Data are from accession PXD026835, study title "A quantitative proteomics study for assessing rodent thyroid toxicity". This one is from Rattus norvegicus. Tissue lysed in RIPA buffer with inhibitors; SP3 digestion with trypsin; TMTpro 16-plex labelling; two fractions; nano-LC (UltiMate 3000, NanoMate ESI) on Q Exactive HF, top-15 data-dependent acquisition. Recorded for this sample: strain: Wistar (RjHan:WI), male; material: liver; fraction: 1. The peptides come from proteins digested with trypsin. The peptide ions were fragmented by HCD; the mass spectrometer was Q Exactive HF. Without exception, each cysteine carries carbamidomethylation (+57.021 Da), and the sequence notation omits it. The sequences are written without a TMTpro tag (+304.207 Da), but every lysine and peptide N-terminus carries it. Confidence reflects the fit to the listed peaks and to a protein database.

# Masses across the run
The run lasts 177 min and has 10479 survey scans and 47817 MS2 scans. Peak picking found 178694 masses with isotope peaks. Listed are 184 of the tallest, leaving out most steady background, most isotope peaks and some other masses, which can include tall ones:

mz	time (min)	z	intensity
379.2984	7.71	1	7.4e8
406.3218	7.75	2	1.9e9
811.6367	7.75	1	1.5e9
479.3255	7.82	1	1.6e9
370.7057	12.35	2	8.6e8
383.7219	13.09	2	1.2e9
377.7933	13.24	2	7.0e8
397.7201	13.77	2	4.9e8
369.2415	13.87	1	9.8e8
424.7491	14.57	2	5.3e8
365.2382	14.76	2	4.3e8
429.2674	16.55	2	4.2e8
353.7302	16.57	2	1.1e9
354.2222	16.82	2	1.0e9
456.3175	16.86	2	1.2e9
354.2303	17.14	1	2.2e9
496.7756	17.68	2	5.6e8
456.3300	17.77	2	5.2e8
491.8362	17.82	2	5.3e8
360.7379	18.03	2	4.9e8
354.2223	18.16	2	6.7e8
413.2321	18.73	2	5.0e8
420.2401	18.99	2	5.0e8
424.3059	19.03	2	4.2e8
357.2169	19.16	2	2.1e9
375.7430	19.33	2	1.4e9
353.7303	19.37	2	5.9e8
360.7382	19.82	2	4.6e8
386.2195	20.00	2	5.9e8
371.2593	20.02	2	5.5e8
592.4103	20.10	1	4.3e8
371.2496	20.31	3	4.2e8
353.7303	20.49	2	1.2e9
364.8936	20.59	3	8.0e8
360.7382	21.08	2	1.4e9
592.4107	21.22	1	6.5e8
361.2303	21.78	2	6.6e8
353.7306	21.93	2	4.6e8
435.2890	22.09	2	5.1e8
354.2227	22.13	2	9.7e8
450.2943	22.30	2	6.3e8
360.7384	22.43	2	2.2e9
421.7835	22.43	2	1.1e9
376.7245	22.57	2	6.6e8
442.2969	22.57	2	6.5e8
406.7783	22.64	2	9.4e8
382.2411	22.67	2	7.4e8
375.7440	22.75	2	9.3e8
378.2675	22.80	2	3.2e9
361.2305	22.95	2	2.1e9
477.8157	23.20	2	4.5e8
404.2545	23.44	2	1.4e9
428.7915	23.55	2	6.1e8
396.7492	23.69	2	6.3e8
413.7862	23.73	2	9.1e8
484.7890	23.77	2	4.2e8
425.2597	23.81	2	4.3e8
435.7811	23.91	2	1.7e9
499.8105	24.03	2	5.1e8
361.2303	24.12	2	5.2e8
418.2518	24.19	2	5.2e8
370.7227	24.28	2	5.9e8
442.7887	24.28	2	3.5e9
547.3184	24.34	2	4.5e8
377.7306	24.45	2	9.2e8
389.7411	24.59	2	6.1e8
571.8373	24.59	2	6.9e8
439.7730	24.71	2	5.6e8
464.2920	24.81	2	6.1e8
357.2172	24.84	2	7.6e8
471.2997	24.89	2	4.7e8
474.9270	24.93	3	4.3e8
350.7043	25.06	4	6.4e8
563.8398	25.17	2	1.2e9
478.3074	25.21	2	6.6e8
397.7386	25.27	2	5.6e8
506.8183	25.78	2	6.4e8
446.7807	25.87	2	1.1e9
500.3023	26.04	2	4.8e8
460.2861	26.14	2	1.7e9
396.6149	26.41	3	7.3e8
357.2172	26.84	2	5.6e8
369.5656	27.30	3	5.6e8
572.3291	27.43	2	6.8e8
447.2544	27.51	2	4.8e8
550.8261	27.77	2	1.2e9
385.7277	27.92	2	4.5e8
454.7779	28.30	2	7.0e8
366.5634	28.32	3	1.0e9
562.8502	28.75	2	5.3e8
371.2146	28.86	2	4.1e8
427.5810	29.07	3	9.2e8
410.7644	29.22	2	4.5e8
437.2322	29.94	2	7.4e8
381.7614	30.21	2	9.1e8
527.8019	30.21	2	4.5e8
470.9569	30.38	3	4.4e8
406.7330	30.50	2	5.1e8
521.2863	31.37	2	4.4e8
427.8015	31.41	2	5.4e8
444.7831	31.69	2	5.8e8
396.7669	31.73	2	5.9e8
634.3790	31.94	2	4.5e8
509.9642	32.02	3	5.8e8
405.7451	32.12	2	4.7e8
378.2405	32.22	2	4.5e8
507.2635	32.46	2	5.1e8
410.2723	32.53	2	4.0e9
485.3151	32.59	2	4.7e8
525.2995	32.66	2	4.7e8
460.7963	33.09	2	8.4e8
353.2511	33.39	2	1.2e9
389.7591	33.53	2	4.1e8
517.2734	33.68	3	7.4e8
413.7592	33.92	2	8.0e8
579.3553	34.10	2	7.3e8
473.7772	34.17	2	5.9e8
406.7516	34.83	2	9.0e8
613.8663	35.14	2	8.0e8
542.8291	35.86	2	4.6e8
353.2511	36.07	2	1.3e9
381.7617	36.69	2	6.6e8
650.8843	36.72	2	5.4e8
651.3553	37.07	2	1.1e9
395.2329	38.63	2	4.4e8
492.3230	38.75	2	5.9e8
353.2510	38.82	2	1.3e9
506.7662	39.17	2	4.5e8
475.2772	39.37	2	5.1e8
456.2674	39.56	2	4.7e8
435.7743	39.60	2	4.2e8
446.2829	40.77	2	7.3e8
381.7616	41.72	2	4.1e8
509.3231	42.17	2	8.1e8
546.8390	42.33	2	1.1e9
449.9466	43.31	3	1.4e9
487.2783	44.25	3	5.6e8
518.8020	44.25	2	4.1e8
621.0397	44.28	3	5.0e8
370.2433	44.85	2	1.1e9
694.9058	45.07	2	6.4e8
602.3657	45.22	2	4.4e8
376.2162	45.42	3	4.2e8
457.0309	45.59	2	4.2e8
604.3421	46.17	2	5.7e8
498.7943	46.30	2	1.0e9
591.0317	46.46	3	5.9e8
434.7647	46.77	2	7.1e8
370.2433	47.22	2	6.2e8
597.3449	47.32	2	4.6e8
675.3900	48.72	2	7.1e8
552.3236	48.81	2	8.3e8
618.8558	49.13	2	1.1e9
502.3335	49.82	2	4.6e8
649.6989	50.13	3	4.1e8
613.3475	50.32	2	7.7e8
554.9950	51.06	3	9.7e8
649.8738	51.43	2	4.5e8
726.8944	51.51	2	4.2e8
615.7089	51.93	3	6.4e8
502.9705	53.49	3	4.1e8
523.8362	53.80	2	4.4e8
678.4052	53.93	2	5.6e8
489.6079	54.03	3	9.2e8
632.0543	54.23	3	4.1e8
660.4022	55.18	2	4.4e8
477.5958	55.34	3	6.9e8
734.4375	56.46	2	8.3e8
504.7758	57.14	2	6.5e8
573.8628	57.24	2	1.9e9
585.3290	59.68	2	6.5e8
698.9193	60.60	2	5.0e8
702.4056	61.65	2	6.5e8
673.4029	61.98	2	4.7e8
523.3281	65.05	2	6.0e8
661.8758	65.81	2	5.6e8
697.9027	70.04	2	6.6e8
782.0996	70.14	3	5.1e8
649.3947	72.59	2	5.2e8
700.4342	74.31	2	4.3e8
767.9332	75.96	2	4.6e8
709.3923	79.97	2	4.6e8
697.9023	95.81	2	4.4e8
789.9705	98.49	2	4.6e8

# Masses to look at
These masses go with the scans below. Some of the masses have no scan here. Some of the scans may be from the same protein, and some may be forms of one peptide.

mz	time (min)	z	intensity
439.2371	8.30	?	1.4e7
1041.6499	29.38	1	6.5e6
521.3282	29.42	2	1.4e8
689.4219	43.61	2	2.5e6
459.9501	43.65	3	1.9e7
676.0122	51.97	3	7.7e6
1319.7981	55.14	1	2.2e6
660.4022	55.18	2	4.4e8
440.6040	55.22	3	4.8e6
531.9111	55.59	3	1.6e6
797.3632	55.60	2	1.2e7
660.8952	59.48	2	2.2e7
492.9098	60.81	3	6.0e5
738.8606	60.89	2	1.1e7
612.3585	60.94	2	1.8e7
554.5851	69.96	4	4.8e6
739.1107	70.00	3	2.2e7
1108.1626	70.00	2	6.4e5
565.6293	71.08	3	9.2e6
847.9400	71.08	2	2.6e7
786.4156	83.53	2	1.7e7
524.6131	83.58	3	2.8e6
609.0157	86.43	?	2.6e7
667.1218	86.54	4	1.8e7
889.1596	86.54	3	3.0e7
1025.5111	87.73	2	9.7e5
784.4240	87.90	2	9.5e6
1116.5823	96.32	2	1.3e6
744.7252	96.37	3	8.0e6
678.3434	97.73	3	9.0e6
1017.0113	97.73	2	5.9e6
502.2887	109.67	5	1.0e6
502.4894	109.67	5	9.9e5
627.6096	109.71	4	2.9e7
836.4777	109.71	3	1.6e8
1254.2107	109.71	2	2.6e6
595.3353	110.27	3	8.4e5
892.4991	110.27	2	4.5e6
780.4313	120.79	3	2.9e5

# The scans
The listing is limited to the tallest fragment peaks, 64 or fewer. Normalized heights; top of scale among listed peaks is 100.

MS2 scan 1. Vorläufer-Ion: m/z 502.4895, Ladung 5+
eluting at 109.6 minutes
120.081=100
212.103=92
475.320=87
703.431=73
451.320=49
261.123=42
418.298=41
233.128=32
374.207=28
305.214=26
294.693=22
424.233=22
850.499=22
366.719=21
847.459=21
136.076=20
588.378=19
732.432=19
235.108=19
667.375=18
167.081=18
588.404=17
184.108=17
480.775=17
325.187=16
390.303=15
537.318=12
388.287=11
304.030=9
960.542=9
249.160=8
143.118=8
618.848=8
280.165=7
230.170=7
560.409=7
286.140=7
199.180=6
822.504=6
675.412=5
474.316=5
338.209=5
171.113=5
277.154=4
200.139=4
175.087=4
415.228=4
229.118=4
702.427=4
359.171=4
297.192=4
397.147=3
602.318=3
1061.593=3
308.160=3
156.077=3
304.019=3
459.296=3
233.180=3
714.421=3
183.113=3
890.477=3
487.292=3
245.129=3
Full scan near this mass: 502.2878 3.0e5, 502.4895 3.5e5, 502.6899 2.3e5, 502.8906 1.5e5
Likeliest peptide: LGLDFPNLPYLIDGSHK selected as M+1
Assignment confidence: 0.99
Lower-ranked matches: none close
Assigned peaks: F immonium 120.081, Y immonium 136.076, int GL-CO 143.118, int GL 171.113, int PN-CO 184.108, int PN 212.103, int LD 229.118, int PY-CO 233.128, int FP 245.129, int YL-CO 249.160, int PY 261.123, int YL 277.154, int GLD 286.140, y2++ 294.693, intact tag 305.214, int PNL 325.187, y3++ 338.209, int FPN 359.171, y4++ 366.719, int LPY 374.207, a1+ 390.303, int DGSH 397.147, y5-H2O++ 415.228, b1+ 418.298, y5++ 424.233, y1+ 451.320, b2+ 475.320, y6++ 480.775, int LPYL 487.292, y7++ 537.318, a3+ 560.409, y2+ 588.378, b3+ 588.404, int PYLID 602.318, y8++ 618.848, y9++ 667.375, y3+ 675.412, b4+ 703.431, y4-H2O+ 714.421, y4+ 732.432, a5+ 822.504, y5+ 847.459, b5+ 850.499, y6+ 960.542, b7+ 1061.593

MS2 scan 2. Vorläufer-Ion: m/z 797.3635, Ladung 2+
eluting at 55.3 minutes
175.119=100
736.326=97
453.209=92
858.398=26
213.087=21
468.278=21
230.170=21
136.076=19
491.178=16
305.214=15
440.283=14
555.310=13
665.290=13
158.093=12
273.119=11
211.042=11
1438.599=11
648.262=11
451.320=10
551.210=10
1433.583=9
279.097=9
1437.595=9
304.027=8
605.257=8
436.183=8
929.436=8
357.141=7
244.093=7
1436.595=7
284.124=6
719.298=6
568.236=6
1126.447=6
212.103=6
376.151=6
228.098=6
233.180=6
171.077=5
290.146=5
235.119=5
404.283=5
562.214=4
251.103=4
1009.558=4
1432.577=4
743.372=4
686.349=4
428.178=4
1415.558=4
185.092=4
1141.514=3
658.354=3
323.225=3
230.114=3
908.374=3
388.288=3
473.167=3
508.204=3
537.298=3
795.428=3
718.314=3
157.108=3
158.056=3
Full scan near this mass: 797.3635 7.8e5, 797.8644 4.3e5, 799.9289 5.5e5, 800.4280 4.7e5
Likeliest peptide: YSMGDAPDYDR
Assignment confidence: 0.99
Lower-ranked matches: none close
Assigned peaks: Y immonium 136.076, y1-H2O+ 157.108, y1-NH3+ 158.093, y1+ 175.119, int PD-CO 185.092, int PD 213.087, int GDA 244.093, int DY-CO 251.103, y2-NH3+ 273.119, int DY 279.097, int DAP 284.124, y2+ 290.146, intact tag 305.214, int PDY 376.151, y3-NH3+ 436.183, a1+ 440.283, y3+ 453.209, b1+ 468.278, int PDYD 491.178, b2-H2O+ 537.298, y4-NH3+ 551.210, b2+ 555.310, y4+ 568.236, y5-NH3+ 648.262, a3+ 658.354, y5+ 665.290, b3+ 686.349, y6-H2O+ 718.314, y6-NH3+ 719.298, y6+ 736.326, b4+ 743.372, b5+ 858.398, y8+ 908.374, b6+ 929.436, y10+ 1126.447, b8+ 1141.514

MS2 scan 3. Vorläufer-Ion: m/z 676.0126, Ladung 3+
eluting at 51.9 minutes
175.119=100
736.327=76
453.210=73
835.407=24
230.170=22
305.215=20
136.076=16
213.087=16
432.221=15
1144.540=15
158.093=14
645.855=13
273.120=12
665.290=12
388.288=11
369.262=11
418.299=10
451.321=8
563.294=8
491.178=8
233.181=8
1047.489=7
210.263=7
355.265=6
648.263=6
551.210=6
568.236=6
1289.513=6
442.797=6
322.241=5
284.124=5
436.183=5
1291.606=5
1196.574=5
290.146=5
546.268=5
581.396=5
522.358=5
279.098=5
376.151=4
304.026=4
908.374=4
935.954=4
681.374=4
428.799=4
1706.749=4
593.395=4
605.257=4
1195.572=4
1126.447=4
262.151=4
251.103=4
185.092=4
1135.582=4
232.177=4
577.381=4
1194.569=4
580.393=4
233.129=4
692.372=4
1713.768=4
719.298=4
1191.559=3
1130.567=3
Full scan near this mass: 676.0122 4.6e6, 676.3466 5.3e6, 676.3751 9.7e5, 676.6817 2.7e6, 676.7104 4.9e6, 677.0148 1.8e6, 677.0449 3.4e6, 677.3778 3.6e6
Relative to scan 2, this peptide measures about 432.30 Da heavier. Shared peaks include scan 2's y1+, y2+, y3+, y4+, y5+, y6+, y8+ and y10+.
Likeliest peptide: KYSMGDAPDYDR
Assignment confidence: 0.99
Lower-ranked matches: none close
Assigned peaks: Y immonium 136.076, y1-NH3+ 158.093, y1+ 175.119, int PD-CO 185.092, int PD 213.087, int YS 251.103, y2-NH3+ 273.120, int DY 279.098, int DAP 284.124, y2+ 290.146, intact tag 305.215, b1++ 369.262, int PDY 376.151, y3-NH3+ 436.183, y3+ 453.210, int PDYD 491.178, y4-NH3+ 551.210, y4+ 568.236, b6++ 645.855, y5-NH3+ 648.263, y5+ 665.290, b7++ 681.374, y6-NH3+ 719.298, y6+ 736.327, y8+ 908.374, y10+ 1126.447, y11+ 1289.513

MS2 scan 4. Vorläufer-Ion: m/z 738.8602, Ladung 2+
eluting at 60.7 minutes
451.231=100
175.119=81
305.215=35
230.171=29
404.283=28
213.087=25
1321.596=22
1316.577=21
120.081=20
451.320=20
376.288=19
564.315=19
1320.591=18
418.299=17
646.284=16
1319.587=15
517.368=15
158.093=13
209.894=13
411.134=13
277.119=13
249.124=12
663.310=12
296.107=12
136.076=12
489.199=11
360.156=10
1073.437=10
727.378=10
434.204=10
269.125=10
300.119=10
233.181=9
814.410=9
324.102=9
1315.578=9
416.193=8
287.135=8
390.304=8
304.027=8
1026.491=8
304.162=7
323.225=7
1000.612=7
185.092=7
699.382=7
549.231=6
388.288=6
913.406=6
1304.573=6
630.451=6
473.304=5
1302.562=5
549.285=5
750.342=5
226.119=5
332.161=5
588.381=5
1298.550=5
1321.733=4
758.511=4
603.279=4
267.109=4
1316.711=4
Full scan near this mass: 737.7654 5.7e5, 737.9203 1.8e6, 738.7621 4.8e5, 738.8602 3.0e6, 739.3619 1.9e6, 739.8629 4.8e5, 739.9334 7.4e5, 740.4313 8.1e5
Likeliest peptide: VCYSPDFER
Assignment confidence: 0.99
Lower-ranked matches: none close
Assigned peaks: F immonium 120.081, Y immonium 136.076, y1-NH3+ 158.093, y1+ 175.119, int SP 185.092, int PD 213.087, int FE-CO 249.124, int FE 277.119, y2-NH3+ 287.135, int CY-CO 296.107, int SPD 300.119, y2+ 304.162, intact tag 305.215, int CY 324.102, y5++ 332.161, int PDF 360.156, a1+ 376.288, b1+ 404.283, int CYS 411.134, y3-NH3+ 434.204, y3+ 451.231, int PDFE 489.199, y4-NH3+ 549.231, b2+ 564.315, y5-NH3+ 646.284, y5+ 663.310, a3+ 699.382, b3+ 727.378, y6+ 750.342, b4+ 814.410, y7+ 913.406, b6+ 1026.491, y8+ 1073.437

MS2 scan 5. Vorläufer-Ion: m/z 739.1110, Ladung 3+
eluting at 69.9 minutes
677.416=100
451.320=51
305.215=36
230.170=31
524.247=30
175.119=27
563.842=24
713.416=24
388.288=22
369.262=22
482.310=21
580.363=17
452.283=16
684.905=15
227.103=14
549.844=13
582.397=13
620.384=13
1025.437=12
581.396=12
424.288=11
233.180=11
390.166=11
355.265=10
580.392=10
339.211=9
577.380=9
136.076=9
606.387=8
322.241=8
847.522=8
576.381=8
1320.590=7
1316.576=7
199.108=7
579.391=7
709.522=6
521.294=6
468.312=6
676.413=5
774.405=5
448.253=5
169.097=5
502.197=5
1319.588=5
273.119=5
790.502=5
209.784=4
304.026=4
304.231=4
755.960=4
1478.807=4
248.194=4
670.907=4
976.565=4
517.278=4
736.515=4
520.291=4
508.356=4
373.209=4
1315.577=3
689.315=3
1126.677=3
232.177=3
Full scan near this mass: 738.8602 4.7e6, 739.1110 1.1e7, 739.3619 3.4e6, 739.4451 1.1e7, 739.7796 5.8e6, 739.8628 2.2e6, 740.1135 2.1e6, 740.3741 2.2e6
Likeliest peptide: KPEYLEGLPEK
Assignment confidence: 0.99
Lower-ranked matches: none close
Assigned peaks: Y immonium 136.076, int PE-CO 199.108, int PE 227.103, intact tag 305.215, y3++ 339.211, b1++ 369.262, int PEY 390.166, y1+ 451.320, b3++ 482.310, b4++ 563.842, y2+ 580.363, b5++ 620.384, y3+ 677.416, b6++ 684.905, int PEYLEG 689.315, a1+ 709.522, b7++ 713.416, y4+ 790.502, y5+ 847.522, y6+ 976.565, b4+ 1126.677, y10+ 1478.807

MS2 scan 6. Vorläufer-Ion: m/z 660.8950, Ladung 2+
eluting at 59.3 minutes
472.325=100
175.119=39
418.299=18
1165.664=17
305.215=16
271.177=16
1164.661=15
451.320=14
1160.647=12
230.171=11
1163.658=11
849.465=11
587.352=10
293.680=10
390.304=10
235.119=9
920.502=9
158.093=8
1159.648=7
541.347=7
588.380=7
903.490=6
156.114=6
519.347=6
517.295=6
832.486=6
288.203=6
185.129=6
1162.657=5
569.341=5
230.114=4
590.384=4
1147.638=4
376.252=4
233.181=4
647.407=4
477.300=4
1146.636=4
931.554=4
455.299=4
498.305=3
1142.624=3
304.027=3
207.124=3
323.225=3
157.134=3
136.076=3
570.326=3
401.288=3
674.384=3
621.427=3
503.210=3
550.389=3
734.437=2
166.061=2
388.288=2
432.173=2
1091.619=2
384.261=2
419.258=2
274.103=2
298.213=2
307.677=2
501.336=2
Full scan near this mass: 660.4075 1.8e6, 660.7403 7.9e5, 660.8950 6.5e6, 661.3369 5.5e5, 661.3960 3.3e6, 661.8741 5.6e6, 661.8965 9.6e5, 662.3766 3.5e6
Likeliest peptide: ITQSN(deam)AILR
Assignment confidence: 0.99
Lower-ranked matches: none close
Assigned peaks: int AI-CO 157.134, y1-NH3+ 158.093, y1+ 175.119, int AI 185.129, int TQ 230.114, y2-NH3+ 271.177, int SN(deam)A 274.103, y2+ 288.203, int AIL 298.213, intact tag 305.215, y3-NH3+ 384.261, a1+ 390.304, y3+ 401.288, b1+ 418.299, int TQSN(deam) 432.173, y4-NH3+ 455.299, y4+ 472.325, b2-H2O+ 501.336, b2+ 519.347, y5-NH3+ 570.326, y5+ 587.352, b3+ 647.407, y6+ 674.384, b4+ 734.437, b5+ 849.465, y8+ 903.490, b6+ 920.502

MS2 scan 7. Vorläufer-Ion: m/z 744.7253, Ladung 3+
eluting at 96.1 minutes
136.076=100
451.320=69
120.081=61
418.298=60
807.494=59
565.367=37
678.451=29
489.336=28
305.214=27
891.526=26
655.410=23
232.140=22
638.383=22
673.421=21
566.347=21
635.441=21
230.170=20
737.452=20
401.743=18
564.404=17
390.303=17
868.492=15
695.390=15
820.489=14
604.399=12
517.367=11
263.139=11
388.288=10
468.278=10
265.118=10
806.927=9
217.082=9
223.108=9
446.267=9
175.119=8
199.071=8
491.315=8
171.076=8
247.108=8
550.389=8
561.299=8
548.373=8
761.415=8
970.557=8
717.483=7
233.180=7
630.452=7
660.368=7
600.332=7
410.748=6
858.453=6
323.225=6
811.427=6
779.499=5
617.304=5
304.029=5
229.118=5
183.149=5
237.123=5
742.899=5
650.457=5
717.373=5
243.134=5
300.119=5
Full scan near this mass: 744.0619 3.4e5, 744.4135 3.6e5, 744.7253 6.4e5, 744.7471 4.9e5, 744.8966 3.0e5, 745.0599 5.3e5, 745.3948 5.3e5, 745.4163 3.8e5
Likeliest peptide: LFLEYTDTSYEDK
Assignment confidence: 0.99
Lower-ranked matches: none close
Assigned peaks: F immonium 120.081, Y immonium 136.076, int TD-H2O 199.071, int TD 217.082, int YT-CO 237.123, int LE 243.134, int YT-H2O 247.108, int YT 265.118, intact tag 305.214, a1+ 390.303, b1+ 418.298, y1+ 451.320, b2+ 565.367, y2+ 566.347, a3+ 650.457, b3+ 678.451, y3+ 695.390, a4+ 779.499, b4+ 807.494, y4+ 858.453, b5+ 970.557

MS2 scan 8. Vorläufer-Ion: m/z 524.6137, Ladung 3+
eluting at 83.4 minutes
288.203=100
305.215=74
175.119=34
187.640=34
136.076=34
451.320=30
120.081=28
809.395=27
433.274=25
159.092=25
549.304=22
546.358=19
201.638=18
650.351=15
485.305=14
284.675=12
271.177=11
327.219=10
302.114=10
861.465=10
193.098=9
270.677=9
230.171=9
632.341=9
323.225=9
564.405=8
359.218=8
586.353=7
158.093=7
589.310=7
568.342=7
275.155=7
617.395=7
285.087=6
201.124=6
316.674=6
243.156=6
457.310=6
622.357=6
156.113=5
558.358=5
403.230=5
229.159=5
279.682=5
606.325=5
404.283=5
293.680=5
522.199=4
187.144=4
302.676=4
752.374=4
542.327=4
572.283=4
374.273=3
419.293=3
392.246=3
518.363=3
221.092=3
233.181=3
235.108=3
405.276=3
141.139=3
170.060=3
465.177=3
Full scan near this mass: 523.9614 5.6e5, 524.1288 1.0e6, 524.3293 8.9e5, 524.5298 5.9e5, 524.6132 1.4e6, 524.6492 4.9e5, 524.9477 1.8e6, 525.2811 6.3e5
Likeliest peptide: PM(ox)TLGYWDIR
Assignment confidence: 0.99
Lower-ranked matches: none close
Assigned peaks: Y immonium 136.076, y1-NH3+ 158.093, W immonium 159.092, y1+ 175.119, y2-NH3+ 271.177, y2+ 288.203, intact tag 305.215, a1+ 374.273, y3+ 403.230, int YWD 465.177, b2-CH4SO+ 485.305, int GYWD 522.199, b2+ 549.304, y4-NH3+ 572.283, b3-CH4SO+ 586.353, y4+ 589.310, a3+ 622.357, b3-H2O+ 632.341, b3+ 650.351, y5+ 752.374, y6+ 809.395

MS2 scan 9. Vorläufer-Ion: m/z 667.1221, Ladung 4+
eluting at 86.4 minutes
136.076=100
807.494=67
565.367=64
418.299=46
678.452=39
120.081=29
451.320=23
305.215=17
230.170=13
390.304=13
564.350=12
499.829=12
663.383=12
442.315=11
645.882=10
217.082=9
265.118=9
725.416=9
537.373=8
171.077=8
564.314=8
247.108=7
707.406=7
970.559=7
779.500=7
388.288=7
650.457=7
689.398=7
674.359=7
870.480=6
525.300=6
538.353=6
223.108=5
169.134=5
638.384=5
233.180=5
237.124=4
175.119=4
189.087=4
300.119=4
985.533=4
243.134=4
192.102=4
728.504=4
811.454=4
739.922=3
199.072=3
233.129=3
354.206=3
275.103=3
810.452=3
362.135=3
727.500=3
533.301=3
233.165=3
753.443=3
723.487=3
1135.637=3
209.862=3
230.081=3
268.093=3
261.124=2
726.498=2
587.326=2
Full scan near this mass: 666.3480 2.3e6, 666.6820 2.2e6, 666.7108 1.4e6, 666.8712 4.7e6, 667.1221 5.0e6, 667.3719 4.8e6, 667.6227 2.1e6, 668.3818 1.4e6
Likeliest peptide: LFLEYTDTSYEDKK selected as M+1
Assignment confidence: 0.99
Lower-ranked matches: none close
Assigned peaks: F immonium 120.081, Y immonium 136.076, int TS-H2O 171.077, int TS 189.087, int TD-H2O 199.072, int TD 217.082, int YT-CO 237.124, int LE 243.134, int YT-H2O 247.108, int YT 265.118, intact tag 305.215, a1+ 390.304, b1+ 418.299, y2++ 442.315, y1+ 451.320, y3++ 499.829, a2+ 537.373, y4++ 564.350, b2+ 565.367, y5++ 645.882, a3+ 650.457, b3+ 678.452, y6++ 689.398, y7++ 739.922, a4+ 779.500, b4+ 807.494, b5+ 970.559

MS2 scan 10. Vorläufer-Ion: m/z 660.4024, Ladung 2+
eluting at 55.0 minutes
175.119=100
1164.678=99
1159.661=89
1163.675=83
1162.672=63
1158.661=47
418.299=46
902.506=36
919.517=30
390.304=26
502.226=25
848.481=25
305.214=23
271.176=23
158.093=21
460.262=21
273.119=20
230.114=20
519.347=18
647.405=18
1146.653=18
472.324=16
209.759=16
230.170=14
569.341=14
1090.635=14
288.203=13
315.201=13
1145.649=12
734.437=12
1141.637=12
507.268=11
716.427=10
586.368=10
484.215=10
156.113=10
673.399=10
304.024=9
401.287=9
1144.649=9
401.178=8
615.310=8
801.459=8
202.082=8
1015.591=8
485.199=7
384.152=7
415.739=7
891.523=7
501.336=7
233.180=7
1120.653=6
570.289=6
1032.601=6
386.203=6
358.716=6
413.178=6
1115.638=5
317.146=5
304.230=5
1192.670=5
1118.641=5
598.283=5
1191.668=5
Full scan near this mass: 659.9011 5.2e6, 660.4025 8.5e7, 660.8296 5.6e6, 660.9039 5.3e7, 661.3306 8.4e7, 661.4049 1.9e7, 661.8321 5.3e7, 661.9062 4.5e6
Compared with scan 6, the neutral mass is about 0.99 Da lighter. Shared peaks include scan 6's b1+, b2+, b3+, b4+, y1+, y2+, y3+ and y4+. Moved by the same mass: scan 6's b5+ to 848.481, b6+ to 919.517, y5+ to 586.368, y6+ to 673.399, y8+ to 902.506.
Likeliest peptide: ITQSNAILR
Assignment confidence: 0.99
Lower-ranked matches: none close
Assigned peaks: y1-NH3+ 158.093, y1+ 175.119, y2-NH3+ 271.176, int SNA 273.119, y2+ 288.203, intact tag 305.214, int TQS 317.146, int SNAI 386.203, a1+ 390.304, int QSNA 401.178, y3+ 401.287, b1+ 418.299, y4+ 472.324, b2-H2O+ 501.336, b2+ 519.347, y5-NH3+ 569.341, y5+ 586.368, b3+ 647.405, y6+ 673.399, b4-H2O+ 716.427, b4+ 734.437, y7+ 801.459, b5+ 848.481, a6+ 891.523, y8+ 902.506, b6+ 919.517, b7+ 1032.601

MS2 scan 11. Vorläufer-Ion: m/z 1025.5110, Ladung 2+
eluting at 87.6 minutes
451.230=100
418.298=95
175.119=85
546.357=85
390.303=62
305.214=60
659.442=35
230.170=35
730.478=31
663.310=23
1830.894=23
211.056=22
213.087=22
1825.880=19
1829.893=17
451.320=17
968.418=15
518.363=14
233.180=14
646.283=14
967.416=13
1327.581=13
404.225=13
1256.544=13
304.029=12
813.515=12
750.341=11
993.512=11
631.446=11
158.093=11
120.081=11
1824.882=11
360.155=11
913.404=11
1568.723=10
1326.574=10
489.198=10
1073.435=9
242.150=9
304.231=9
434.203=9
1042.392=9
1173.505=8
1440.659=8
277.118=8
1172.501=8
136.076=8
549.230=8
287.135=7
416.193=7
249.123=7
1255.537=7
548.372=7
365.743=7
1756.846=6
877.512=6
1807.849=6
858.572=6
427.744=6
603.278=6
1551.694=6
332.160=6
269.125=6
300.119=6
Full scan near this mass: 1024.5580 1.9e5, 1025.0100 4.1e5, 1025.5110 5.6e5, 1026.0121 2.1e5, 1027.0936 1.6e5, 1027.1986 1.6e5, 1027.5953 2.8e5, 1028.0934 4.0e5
Likeliest peptide: LQLAM(ox)VCYSPDFER selected as M+1
Assignment confidence: 0.99
Lower-ranked matches: none close
Assigned peaks: F immonium 120.081, Y immonium 136.076, y1-NH3+ 158.093, y1+ 175.119, int PD 213.087, int QL 242.150, int FE-CO 249.123, int FE 277.118, y2-NH3+ 287.135, int SPD 300.119, intact tag 305.214, int PDF 360.155, a1+ 390.303, b1+ 418.298, y3-NH3+ 434.203, y3+ 451.230, int PDFE 489.198, a2+ 518.363, b2+ 546.357, y4-NH3+ 549.230, a3+ 631.446, y5-NH3+ 646.283, b3+ 659.442, y5+ 663.310, b4+ 730.478, y6+ 750.341, b5-CH4SO+ 813.515, b5+ 877.512, y7+ 913.404, y8+ 1073.435, y9+ 1172.501, y9+ isotope 1173.505, y10-CH4SO+ 1255.537, y10-CH4SO+ isotope 1256.544, y11-CH4SO+ 1326.574, y11-CH4SO+ isotope 1327.581

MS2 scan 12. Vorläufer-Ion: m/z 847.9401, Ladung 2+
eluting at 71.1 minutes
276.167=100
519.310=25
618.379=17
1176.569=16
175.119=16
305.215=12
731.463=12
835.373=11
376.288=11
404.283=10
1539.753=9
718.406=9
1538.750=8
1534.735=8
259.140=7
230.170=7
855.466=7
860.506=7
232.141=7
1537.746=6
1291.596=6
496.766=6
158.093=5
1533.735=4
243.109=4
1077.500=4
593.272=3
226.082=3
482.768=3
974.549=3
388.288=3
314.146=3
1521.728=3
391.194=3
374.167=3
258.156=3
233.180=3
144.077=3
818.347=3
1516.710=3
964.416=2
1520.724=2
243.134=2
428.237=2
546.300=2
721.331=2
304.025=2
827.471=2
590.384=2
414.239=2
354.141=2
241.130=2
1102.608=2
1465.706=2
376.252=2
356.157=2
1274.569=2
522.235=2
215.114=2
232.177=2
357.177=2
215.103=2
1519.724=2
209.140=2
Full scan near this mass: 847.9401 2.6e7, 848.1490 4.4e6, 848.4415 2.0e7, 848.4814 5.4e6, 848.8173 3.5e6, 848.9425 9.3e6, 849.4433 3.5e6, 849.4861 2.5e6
Likeliest peptide: VDVLENQAMDTR
Assignment confidence: 0.99
Lower-ranked matches: none close
Assigned peaks: y1-NH3+ 158.093, y1+ 175.119, int DV 215.103, int NQ-CO 215.114, int NQ 243.109, int LE 243.134, y2-H2O+ 258.156, y2-NH3+ 259.140, y2+ 276.167, intact tag 305.215, int NQA 314.146, int LEN 357.177, y3-NH3+ 374.167, a1+ 376.288, y3+ 391.194, b1+ 404.283, b2+ 519.310, y4+ 522.235, a3+ 590.384, y5+ 593.272, b3+ 618.379, y6+ 721.331, b4+ 731.463, y7-NH3+ 818.347, y7+ 835.373, b5+ 860.506, y8+ 964.416, b6+ 974.549, y9+ 1077.500, b7+ 1102.608, y10+ 1176.569, y11-NH3+ 1274.569, y11+ 1291.596

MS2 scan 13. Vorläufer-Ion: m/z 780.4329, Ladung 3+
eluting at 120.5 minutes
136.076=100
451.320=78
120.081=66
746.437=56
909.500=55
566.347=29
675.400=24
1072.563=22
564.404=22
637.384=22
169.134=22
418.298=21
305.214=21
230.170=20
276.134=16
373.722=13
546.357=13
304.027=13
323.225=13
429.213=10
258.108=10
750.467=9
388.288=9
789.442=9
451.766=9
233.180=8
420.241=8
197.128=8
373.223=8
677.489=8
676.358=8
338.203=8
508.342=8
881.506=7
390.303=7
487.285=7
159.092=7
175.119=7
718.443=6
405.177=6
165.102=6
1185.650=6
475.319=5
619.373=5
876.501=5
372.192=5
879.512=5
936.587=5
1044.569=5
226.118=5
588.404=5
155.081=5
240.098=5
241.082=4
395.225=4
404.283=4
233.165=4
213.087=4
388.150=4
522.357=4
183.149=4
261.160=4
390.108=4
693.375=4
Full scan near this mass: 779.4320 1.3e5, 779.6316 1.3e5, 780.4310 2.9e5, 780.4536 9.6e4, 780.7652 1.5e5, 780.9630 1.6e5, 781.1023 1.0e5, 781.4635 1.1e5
Likeliest peptide: LQEAYYIFQELADK
Assignment confidence: 0.99
Lower-ranked matches: none close
Assigned peaks: F immonium 120.081, Y immonium 136.076, int IF-CO 233.165, int QE-H2O 240.098, int QE 258.108, int IF 261.160, int FQ 276.134, intact tag 305.214, a1+ 390.303, int FQE 405.177, b1+ 418.298, y1+ 451.320, b2+ 546.357, y2+ 566.347, y3-H2O+ 619.373, y3+ 637.384, b3+ 675.400, a4+ 718.443, b4+ 746.437, y4+ 750.467, y5+ 879.512, a5+ 881.506, b5+ 909.500, a6+ 1044.569, b6+ 1072.563, b7+ 1185.650

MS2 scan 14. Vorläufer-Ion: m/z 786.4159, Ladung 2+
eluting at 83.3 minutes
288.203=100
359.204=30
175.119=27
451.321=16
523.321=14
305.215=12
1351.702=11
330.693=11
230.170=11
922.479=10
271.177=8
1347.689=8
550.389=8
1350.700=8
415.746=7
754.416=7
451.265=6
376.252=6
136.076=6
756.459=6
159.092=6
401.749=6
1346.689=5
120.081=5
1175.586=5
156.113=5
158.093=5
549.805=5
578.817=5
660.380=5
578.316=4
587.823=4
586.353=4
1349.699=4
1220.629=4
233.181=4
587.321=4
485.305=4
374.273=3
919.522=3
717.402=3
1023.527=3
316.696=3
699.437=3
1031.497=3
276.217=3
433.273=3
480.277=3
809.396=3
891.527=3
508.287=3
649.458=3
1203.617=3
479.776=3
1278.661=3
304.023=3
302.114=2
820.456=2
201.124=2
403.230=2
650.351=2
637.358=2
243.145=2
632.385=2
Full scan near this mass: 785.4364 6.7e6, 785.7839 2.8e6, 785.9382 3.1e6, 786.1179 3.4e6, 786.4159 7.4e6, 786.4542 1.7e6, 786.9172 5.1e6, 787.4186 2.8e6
Same neutral mass as scan 8, in a different charge state and at about the same time. Recurring here: scan 8's b3+, y1+, y2+, y3+ and y6+.
Likeliest peptide: PM(ox)TLGYWDIR
Assignment confidence: 0.99
Lower-ranked matches: none close
Assigned peaks: Y immonium 136.076, y1-NH3+ 158.093, W immonium 159.092, y1+ 175.119, y2-NH3+ 271.177, y2+ 288.203, intact tag 305.215, a1+ 374.273, y3+ 403.230, b2-CH4SO+ 485.305, b3-CH4SO+ 586.353, b3+ 650.351, b4-CH4SO+ 699.437, precursor-CH4SO++ 754.416, b5-CH4SO+ 756.459, y6+ 809.396, b5+ 820.456, b6-CH4SO+ 919.522, y7+ 922.479, y8+ 1023.527, b8-CH4SO+ 1220.629

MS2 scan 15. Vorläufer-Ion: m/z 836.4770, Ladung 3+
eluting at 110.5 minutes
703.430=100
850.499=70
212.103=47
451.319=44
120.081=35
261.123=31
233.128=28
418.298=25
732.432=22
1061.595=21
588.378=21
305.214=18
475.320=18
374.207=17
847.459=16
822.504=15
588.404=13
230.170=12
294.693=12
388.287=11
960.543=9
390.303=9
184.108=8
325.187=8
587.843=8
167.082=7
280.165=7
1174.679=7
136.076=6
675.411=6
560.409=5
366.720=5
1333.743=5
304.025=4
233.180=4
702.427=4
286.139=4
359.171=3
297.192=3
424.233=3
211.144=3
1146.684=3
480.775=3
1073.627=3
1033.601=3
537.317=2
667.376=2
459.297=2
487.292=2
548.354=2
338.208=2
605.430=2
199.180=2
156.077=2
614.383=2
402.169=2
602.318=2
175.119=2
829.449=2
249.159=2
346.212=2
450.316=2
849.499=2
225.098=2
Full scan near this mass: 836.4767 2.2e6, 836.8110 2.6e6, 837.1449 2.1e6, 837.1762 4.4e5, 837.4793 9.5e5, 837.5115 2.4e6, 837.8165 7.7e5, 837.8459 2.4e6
Likeliest peptide: LGLDFPNLPYLIDGSHK
Assignment confidence: 0.99
Lower-ranked matches: none close
Assigned peaks: F immonium 120.081, Y immonium 136.076, int PN-CO 184.108, int LP 211.144, int PN 212.103, int SH 225.098, int PY-CO 233.128, int PY 261.123, int GLD 286.139, y2++ 294.693, intact tag 305.214, int PNL 325.187, y3++ 338.208, int FPN 359.171, y4++ 366.720, int LPY 374.207, a1+ 390.303, b1+ 418.298, y5++ 424.233, y1+ 451.319, b2+ 475.320, y6++ 480.775, int LPYL 487.292, y7++ 537.317, a3+ 560.409, y2+ 588.378, b3+ 588.404, int PYLID 602.318, y9++ 667.376, y3+ 675.411, b4+ 703.430, y4+ 732.432, a5+ 822.504, y5+ 847.459, b5+ 850.499, y6+ 960.543, a7+ 1033.601, b7+ 1061.595, y7+ 1073.627, a8+ 1146.684, b8+ 1174.679, y9+ 1333.743

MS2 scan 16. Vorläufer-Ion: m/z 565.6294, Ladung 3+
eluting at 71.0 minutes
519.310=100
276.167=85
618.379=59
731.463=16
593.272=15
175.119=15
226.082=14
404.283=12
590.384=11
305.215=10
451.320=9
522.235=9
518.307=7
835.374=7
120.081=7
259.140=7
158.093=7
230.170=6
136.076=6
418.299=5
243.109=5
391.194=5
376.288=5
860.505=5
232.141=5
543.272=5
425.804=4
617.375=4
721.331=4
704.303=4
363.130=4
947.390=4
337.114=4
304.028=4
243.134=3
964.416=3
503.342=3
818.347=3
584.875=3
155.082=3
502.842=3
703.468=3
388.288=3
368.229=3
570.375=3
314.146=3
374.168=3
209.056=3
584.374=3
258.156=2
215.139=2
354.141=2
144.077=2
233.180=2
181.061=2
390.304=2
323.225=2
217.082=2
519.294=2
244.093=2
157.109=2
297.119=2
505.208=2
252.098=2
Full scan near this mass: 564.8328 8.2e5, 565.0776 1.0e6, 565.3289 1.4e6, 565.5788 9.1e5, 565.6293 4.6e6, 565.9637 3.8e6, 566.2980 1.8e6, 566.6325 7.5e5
The same neutral mass as scan 12, in a different charge state and at about the same time. The peaks in common include scan 12's y1+, y2+, y3+, y4+, y5+, y6+, y7+ and y8+.
Likeliest peptide: VDVLENQAMDTR
Assignment confidence: 0.99
Lower-ranked matches: none close
Assigned peaks: y1-H2O+ 157.109, y1-NH3+ 158.093, y1+ 175.119, int LE-CO 215.139, int DT 217.082, int EN-H2O 226.082, int NQ 243.109, int LE 243.134, int EN 244.093, y2-H2O+ 258.156, y2-NH3+ 259.140, y2+ 276.167, intact tag 305.215, int NQA 314.146, y3-NH3+ 374.168, a1+ 376.288, y3+ 391.194, b1+ 404.283, y4-NH3+ 505.208, b2+ 519.310, y4+ 522.235, a3+ 590.384, y5+ 593.272, b3+ 618.379, a4+ 703.468, y6-NH3+ 704.303, y6+ 721.331, b4+ 731.463, y7-NH3+ 818.347, y7+ 835.374, b5+ 860.505, y8-NH3+ 947.390, y8+ 964.416

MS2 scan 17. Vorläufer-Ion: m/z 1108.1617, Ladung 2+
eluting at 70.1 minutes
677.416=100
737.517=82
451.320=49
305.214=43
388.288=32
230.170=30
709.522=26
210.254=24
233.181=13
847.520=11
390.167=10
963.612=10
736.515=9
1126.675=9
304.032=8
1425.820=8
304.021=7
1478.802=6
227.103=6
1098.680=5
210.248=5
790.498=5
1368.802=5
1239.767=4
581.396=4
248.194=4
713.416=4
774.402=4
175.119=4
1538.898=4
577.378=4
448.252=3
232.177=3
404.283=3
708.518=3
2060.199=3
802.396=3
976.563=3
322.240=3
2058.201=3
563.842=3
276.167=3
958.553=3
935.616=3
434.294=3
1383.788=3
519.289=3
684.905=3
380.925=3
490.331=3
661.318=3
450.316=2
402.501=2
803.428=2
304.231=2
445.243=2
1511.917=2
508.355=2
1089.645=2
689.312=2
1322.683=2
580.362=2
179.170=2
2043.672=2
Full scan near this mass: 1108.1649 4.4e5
Same neutral mass as scan 5, at another charge and at about the same time. The peaks in common include that scan's b7++, y1+, y2+, y3+, y4+, y5+, y6+ and y10+.
Likeliest peptide: KPEYLEGLPEK
Assignment confidence: 0.99
Lower-ranked matches: none close
Assigned peaks: int PE 227.103, intact tag 305.214, int PEY 390.167, y1-NH3+ 434.294, y1+ 451.320, y2+ 580.362, y3+ 677.416, b6++ 684.905, int PEYLEG 689.312, a1+ 709.522, b7++ 713.416, b1+ 737.517, y4+ 790.498, y5+ 847.520, a3+ 935.616, y6-H2O+ 958.553, b3+ 963.612, y6+ 976.563, y7+ 1089.645, a4+ 1098.680, b4+ 1126.675, b5+ 1239.767, b6+ 1368.802, b7+ 1425.820, y10+ 1478.802, b8+ 1538.898

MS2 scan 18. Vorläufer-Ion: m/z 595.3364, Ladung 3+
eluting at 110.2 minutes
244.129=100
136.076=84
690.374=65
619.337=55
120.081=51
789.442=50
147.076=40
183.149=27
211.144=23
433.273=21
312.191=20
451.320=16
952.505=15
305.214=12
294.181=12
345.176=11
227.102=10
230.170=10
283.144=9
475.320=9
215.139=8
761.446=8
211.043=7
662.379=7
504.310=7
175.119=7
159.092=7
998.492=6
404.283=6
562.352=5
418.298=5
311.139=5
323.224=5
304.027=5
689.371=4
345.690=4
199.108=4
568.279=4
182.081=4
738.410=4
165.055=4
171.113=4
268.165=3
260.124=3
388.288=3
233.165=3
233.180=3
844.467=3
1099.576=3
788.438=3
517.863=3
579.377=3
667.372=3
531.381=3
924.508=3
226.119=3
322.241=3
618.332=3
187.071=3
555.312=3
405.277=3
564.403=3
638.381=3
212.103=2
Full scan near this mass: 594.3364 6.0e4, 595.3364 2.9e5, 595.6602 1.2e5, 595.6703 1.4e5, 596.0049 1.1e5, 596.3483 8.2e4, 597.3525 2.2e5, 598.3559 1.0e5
Likeliest peptide: QQEVEERQK selected as M+2
Assignment confidence: 0.85
Lower-ranked matches: QQEVEERQ(deam)K selected as M+1, probability 0.05
Deamidation and a 13C precursor both add about 1 Da.
Assigned peaks for the first candidate: intact tag 305.214, a1+ 405.277, b1+ 433.273, y1+ 451.320, y2-NH3+ 562.352, y2+ 579.377, a3+ 662.379, b3+ 690.374, a4+ 761.446, b4+ 789.442

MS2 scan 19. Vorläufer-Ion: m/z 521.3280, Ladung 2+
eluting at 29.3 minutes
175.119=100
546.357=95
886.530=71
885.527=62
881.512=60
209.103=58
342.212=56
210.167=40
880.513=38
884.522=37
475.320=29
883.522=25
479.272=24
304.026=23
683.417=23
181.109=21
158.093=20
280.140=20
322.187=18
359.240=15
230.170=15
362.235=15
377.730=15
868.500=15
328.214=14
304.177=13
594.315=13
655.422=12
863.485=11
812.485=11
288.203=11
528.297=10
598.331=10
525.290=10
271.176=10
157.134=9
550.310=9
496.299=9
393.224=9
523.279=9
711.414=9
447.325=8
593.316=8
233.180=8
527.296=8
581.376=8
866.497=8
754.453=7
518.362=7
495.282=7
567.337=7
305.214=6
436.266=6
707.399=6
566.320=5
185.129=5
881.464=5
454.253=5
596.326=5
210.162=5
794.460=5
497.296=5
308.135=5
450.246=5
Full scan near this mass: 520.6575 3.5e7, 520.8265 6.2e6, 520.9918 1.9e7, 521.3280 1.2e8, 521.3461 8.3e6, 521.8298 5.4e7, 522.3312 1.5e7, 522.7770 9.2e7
Likeliest peptide: GLAHAIR
Assignment confidence: 0.99
Lower-ranked matches: none close
Assigned peaks: y1-NH3+ 158.093, y1+ 175.119, y2-NH3+ 271.176, int AHA 280.140, y2+ 288.203, intact tag 305.214, int LAH 322.187, b4++ 342.212, y3+ 359.240, b1+ 362.235, b5++ 377.730, int LAHA 393.224, a2+ 447.325, b2+ 475.320, y4-NH3+ 479.272, y4+ 496.299, a3+ 518.362, b3+ 546.357, y5-NH3+ 550.310, y5+ 567.337, a4+ 655.422, b4+ 683.417, b5+ 754.453

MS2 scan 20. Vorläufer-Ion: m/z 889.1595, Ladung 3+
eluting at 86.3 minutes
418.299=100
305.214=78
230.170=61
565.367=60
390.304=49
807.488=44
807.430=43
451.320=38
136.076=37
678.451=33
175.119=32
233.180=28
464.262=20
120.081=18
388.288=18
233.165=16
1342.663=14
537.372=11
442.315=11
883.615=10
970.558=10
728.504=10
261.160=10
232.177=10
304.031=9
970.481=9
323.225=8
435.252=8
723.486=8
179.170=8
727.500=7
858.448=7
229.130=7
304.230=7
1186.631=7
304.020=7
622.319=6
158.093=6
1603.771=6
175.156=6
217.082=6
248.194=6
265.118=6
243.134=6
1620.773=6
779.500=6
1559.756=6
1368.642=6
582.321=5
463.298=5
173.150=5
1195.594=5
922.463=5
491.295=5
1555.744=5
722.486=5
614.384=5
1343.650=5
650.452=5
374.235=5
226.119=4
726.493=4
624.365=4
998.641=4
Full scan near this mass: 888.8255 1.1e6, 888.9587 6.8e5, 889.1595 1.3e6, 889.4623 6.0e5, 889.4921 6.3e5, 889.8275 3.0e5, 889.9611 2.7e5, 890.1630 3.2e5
Likeliest peptide: LFLEYTDTSYEDKK selected as M+1
Assignment confidence: 0.99
Lower-ranked matches: none close
Assigned peaks: F immonium 120.081, Y immonium 136.076, int TD 217.082, int FL-CO 233.165, int LE 243.134, int FL 261.160, int YT 265.118, intact tag 305.214, a1+ 390.304, b1+ 418.299, y2++ 442.315, y1+ 451.320, a2+ 537.372, b2+ 565.367, a3+ 650.452, b3+ 678.451, a4+ 779.500, b4+ 807.488, y2+ 883.615, b5+ 970.558, y3+ 998.641, b7+ 1186.631

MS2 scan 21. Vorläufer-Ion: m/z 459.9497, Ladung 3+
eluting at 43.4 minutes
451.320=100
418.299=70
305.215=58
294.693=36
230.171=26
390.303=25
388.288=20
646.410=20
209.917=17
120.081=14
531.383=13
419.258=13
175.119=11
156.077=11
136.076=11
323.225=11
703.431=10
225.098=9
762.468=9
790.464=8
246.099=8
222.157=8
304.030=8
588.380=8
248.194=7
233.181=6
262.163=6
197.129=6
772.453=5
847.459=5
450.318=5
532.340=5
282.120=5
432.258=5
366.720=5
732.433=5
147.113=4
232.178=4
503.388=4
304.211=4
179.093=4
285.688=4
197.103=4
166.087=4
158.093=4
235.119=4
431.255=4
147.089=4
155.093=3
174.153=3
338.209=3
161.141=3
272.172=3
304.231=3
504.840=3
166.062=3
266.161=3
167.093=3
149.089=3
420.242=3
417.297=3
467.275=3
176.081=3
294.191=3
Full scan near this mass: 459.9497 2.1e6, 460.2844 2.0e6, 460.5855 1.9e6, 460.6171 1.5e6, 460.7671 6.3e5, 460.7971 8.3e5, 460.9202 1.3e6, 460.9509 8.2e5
Relative to scan 15, the neutral mass is about 1129.58 Da lighter. The peaks in common include that scan's b1+, y1+, y2+, y2++, y3++, y4+, y4++ and y5+.
Likeliest peptide: LIDGSHK
Assignment confidence: 0.99
Lower-ranked matches: none close
Assigned peaks: int SH-CO 197.103, int SH 225.098, int GSH 282.120, y2++ 294.693, intact tag 305.215, y3++ 338.209, y4++ 366.720, a1+ 390.303, b1+ 418.299, y1+ 451.320, a2+ 503.388, b2+ 531.383, y2+ 588.380, b3+ 646.410, b4+ 703.431, y4+ 732.433, a5+ 762.468, b5-H2O+ 772.453, b5+ 790.464, y5+ 847.459

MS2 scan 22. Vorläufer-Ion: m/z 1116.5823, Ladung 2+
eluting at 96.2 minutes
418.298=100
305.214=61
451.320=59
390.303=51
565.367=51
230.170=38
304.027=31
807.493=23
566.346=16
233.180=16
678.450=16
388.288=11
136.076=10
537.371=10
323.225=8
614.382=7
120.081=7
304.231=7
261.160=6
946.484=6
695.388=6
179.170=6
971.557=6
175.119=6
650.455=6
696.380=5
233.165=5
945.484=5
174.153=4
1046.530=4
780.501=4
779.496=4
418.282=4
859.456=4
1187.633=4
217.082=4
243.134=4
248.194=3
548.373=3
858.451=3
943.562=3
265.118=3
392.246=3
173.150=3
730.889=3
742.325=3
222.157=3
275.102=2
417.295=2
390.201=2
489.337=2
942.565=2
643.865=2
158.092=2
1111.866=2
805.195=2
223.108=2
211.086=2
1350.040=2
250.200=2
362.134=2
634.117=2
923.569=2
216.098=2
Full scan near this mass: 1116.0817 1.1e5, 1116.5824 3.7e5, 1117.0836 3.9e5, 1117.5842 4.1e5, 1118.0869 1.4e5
The same neutral mass as scan 7, at another charge and at about the same time. The peaks in common include that scan's b1+, b2+, b3+, b4+, y1+, y2+, y3+ and y4+.
Likeliest peptide: LFLEYTDTSYEDK
Assignment confidence: 0.99
Lower-ranked matches: none close
Assigned peaks: F immonium 120.081, Y immonium 136.076, int TD 217.082, int FL-CO 233.165, int LE 243.134, int FL 261.160, int YT 265.118, intact tag 305.214, int FLE 390.201, a1+ 390.303, b1+ 418.298, y1+ 451.320, a2+ 537.371, b2+ 565.367, y2+ 566.346, a3+ 650.455, b3+ 678.450, y3+ 695.388, a4+ 779.496, b4+ 807.493, y4+ 858.451, y5+ 945.484, y6+ 1046.530

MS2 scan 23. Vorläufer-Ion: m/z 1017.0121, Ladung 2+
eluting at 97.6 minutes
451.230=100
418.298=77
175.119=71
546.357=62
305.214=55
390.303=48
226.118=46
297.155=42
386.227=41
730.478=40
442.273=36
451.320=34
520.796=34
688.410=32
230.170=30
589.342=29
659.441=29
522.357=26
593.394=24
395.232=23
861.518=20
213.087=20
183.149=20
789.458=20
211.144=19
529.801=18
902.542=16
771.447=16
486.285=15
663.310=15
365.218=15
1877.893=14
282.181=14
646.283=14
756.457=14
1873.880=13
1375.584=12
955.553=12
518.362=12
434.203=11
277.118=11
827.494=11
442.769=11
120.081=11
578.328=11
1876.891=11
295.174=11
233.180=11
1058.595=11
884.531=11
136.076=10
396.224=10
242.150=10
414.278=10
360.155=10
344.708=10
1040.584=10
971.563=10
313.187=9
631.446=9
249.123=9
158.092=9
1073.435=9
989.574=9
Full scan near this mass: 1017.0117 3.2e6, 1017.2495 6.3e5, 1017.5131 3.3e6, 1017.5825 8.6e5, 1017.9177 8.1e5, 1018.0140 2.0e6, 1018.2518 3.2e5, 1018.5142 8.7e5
Relative to scan 4, this peptide measures about 556.30 Da heavier. Shared peaks include scan 4's y1+, y3+, y5+ and y8+.
Likeliest peptide: LQLAMVCYSPDFER
Assignment confidence: 0.99
Lower-ranked matches: none close
Assigned peaks: F immonium 120.081, Y immonium 136.076, y1-NH3+ 158.092, y1+ 175.119, intact tag 305.214, int QLA 313.187, int PDF 360.155, a1+ 390.303, b1+ 418.298, y3-NH3+ 434.203, y3+ 451.230, a2+ 518.362, b2+ 546.357, a3+ 631.446, y5-NH3+ 646.283, b3+ 659.441, y5+ 663.310, b4+ 730.478, b5+ 861.518, y8+ 1073.435
Likely also present: HFVTISSPLATQIPQAVGAAYAAK (3+, m/z 1017.25): y1+ 451.320, y2+ 522.357, b2+ 589.342, y3+ 593.394, b3+ 688.410, y4+ 756.457, b4+ 789.458, y5+ 827.494, b5+ 902.542, y7+ 955.553, b6+ 989.574

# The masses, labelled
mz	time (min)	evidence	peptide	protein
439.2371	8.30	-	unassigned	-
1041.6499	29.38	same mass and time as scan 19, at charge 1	GLAHAIR	Gstm2 (or a close relative)
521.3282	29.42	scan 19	GLAHAIR	Gstm2 (or a close relative)
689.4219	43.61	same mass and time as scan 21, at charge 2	LIDGSHK	Gstm2 (or a close relative)
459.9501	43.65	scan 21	LIDGSHK	Gstm2 (or a close relative)
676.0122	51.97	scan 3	KYSMGDAPDYDR	Gstm2
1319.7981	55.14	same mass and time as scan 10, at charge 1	ITQSNAILR	Gstm2 (or a close relative)
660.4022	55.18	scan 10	ITQSNAILR	Gstm2 (or a close relative)
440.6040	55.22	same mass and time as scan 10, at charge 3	ITQSNAILR	Gstm2 (or a close relative)
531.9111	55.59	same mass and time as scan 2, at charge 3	YSMGDAPDYDR	Gstm2
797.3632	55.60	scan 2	YSMGDAPDYDR	Gstm2
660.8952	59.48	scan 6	ITQSN(deam)AILR	Gstm2 (or a close relative)
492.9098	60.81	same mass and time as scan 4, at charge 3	VCYSPDFER	Gstm2
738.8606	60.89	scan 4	VCYSPDFER	Gstm2
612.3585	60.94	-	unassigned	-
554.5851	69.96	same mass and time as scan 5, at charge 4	KPEYLEGLPEK	Gstm2
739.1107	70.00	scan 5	KPEYLEGLPEK	Gstm2
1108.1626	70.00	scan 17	KPEYLEGLPEK	Gstm2
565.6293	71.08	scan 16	VDVLENQAMDTR	Gstm2
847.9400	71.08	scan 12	VDVLENQAMDTR	Gstm2
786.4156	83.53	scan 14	PM(ox)TLGYWDIR	Gstm2 (or a close relative)
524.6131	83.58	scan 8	PM(ox)TLGYWDIR	Gstm2 (or a close relative)
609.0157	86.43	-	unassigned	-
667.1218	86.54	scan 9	LFLEYTDTSYEDKK selected as M+1	Gstm2
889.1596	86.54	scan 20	LFLEYTDTSYEDKK selected as M+1	Gstm2
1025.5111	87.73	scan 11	LQLAM(ox)VCYSPDFER selected as M+1	Gstm2
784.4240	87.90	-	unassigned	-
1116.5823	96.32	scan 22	LFLEYTDTSYEDK	Gstm2
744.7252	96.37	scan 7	LFLEYTDTSYEDK	Gstm2
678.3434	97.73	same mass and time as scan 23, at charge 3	LQLAMVCYSPDFER	Gstm2
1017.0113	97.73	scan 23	LQLAMVCYSPDFER	Gstm2
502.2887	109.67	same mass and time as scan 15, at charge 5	LGLDFPNLPYLIDGSHK	Gstm2 (or a close relative)
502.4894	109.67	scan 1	LGLDFPNLPYLIDGSHK selected as M+1	Gstm2 (or a close relative)
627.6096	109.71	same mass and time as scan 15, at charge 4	LGLDFPNLPYLIDGSHK	Gstm2 (or a close relative)
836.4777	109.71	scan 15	LGLDFPNLPYLIDGSHK	Gstm2 (or a close relative)
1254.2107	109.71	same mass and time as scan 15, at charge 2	LGLDFPNLPYLIDGSHK	Gstm2 (or a close relative)
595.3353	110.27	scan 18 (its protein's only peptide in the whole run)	QQEVEERQK selected as M+2	Ddx23 (rests on one peptide)
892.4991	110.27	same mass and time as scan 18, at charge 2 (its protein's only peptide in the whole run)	QQEVEERQK selected as M+2	Ddx23 (rests on one peptide)
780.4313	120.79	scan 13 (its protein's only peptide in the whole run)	LQEAYYIFQELADK	Cope (rests on one peptide)

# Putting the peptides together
- Scans 1, 2, 3, 4, 5, 6, 7, 8, 9, 10, 11, 12, 14, 15, 16, 17, 19, 20, 21, 22 and 23: 13 peptides of Glutathione S-transferase Mu 2 (Gstm2, P08010). These scans cover residues 2-43, 53-78, 97-122 and 124-134 of its 218 residues. 5 of the peptides could also come from a close relative.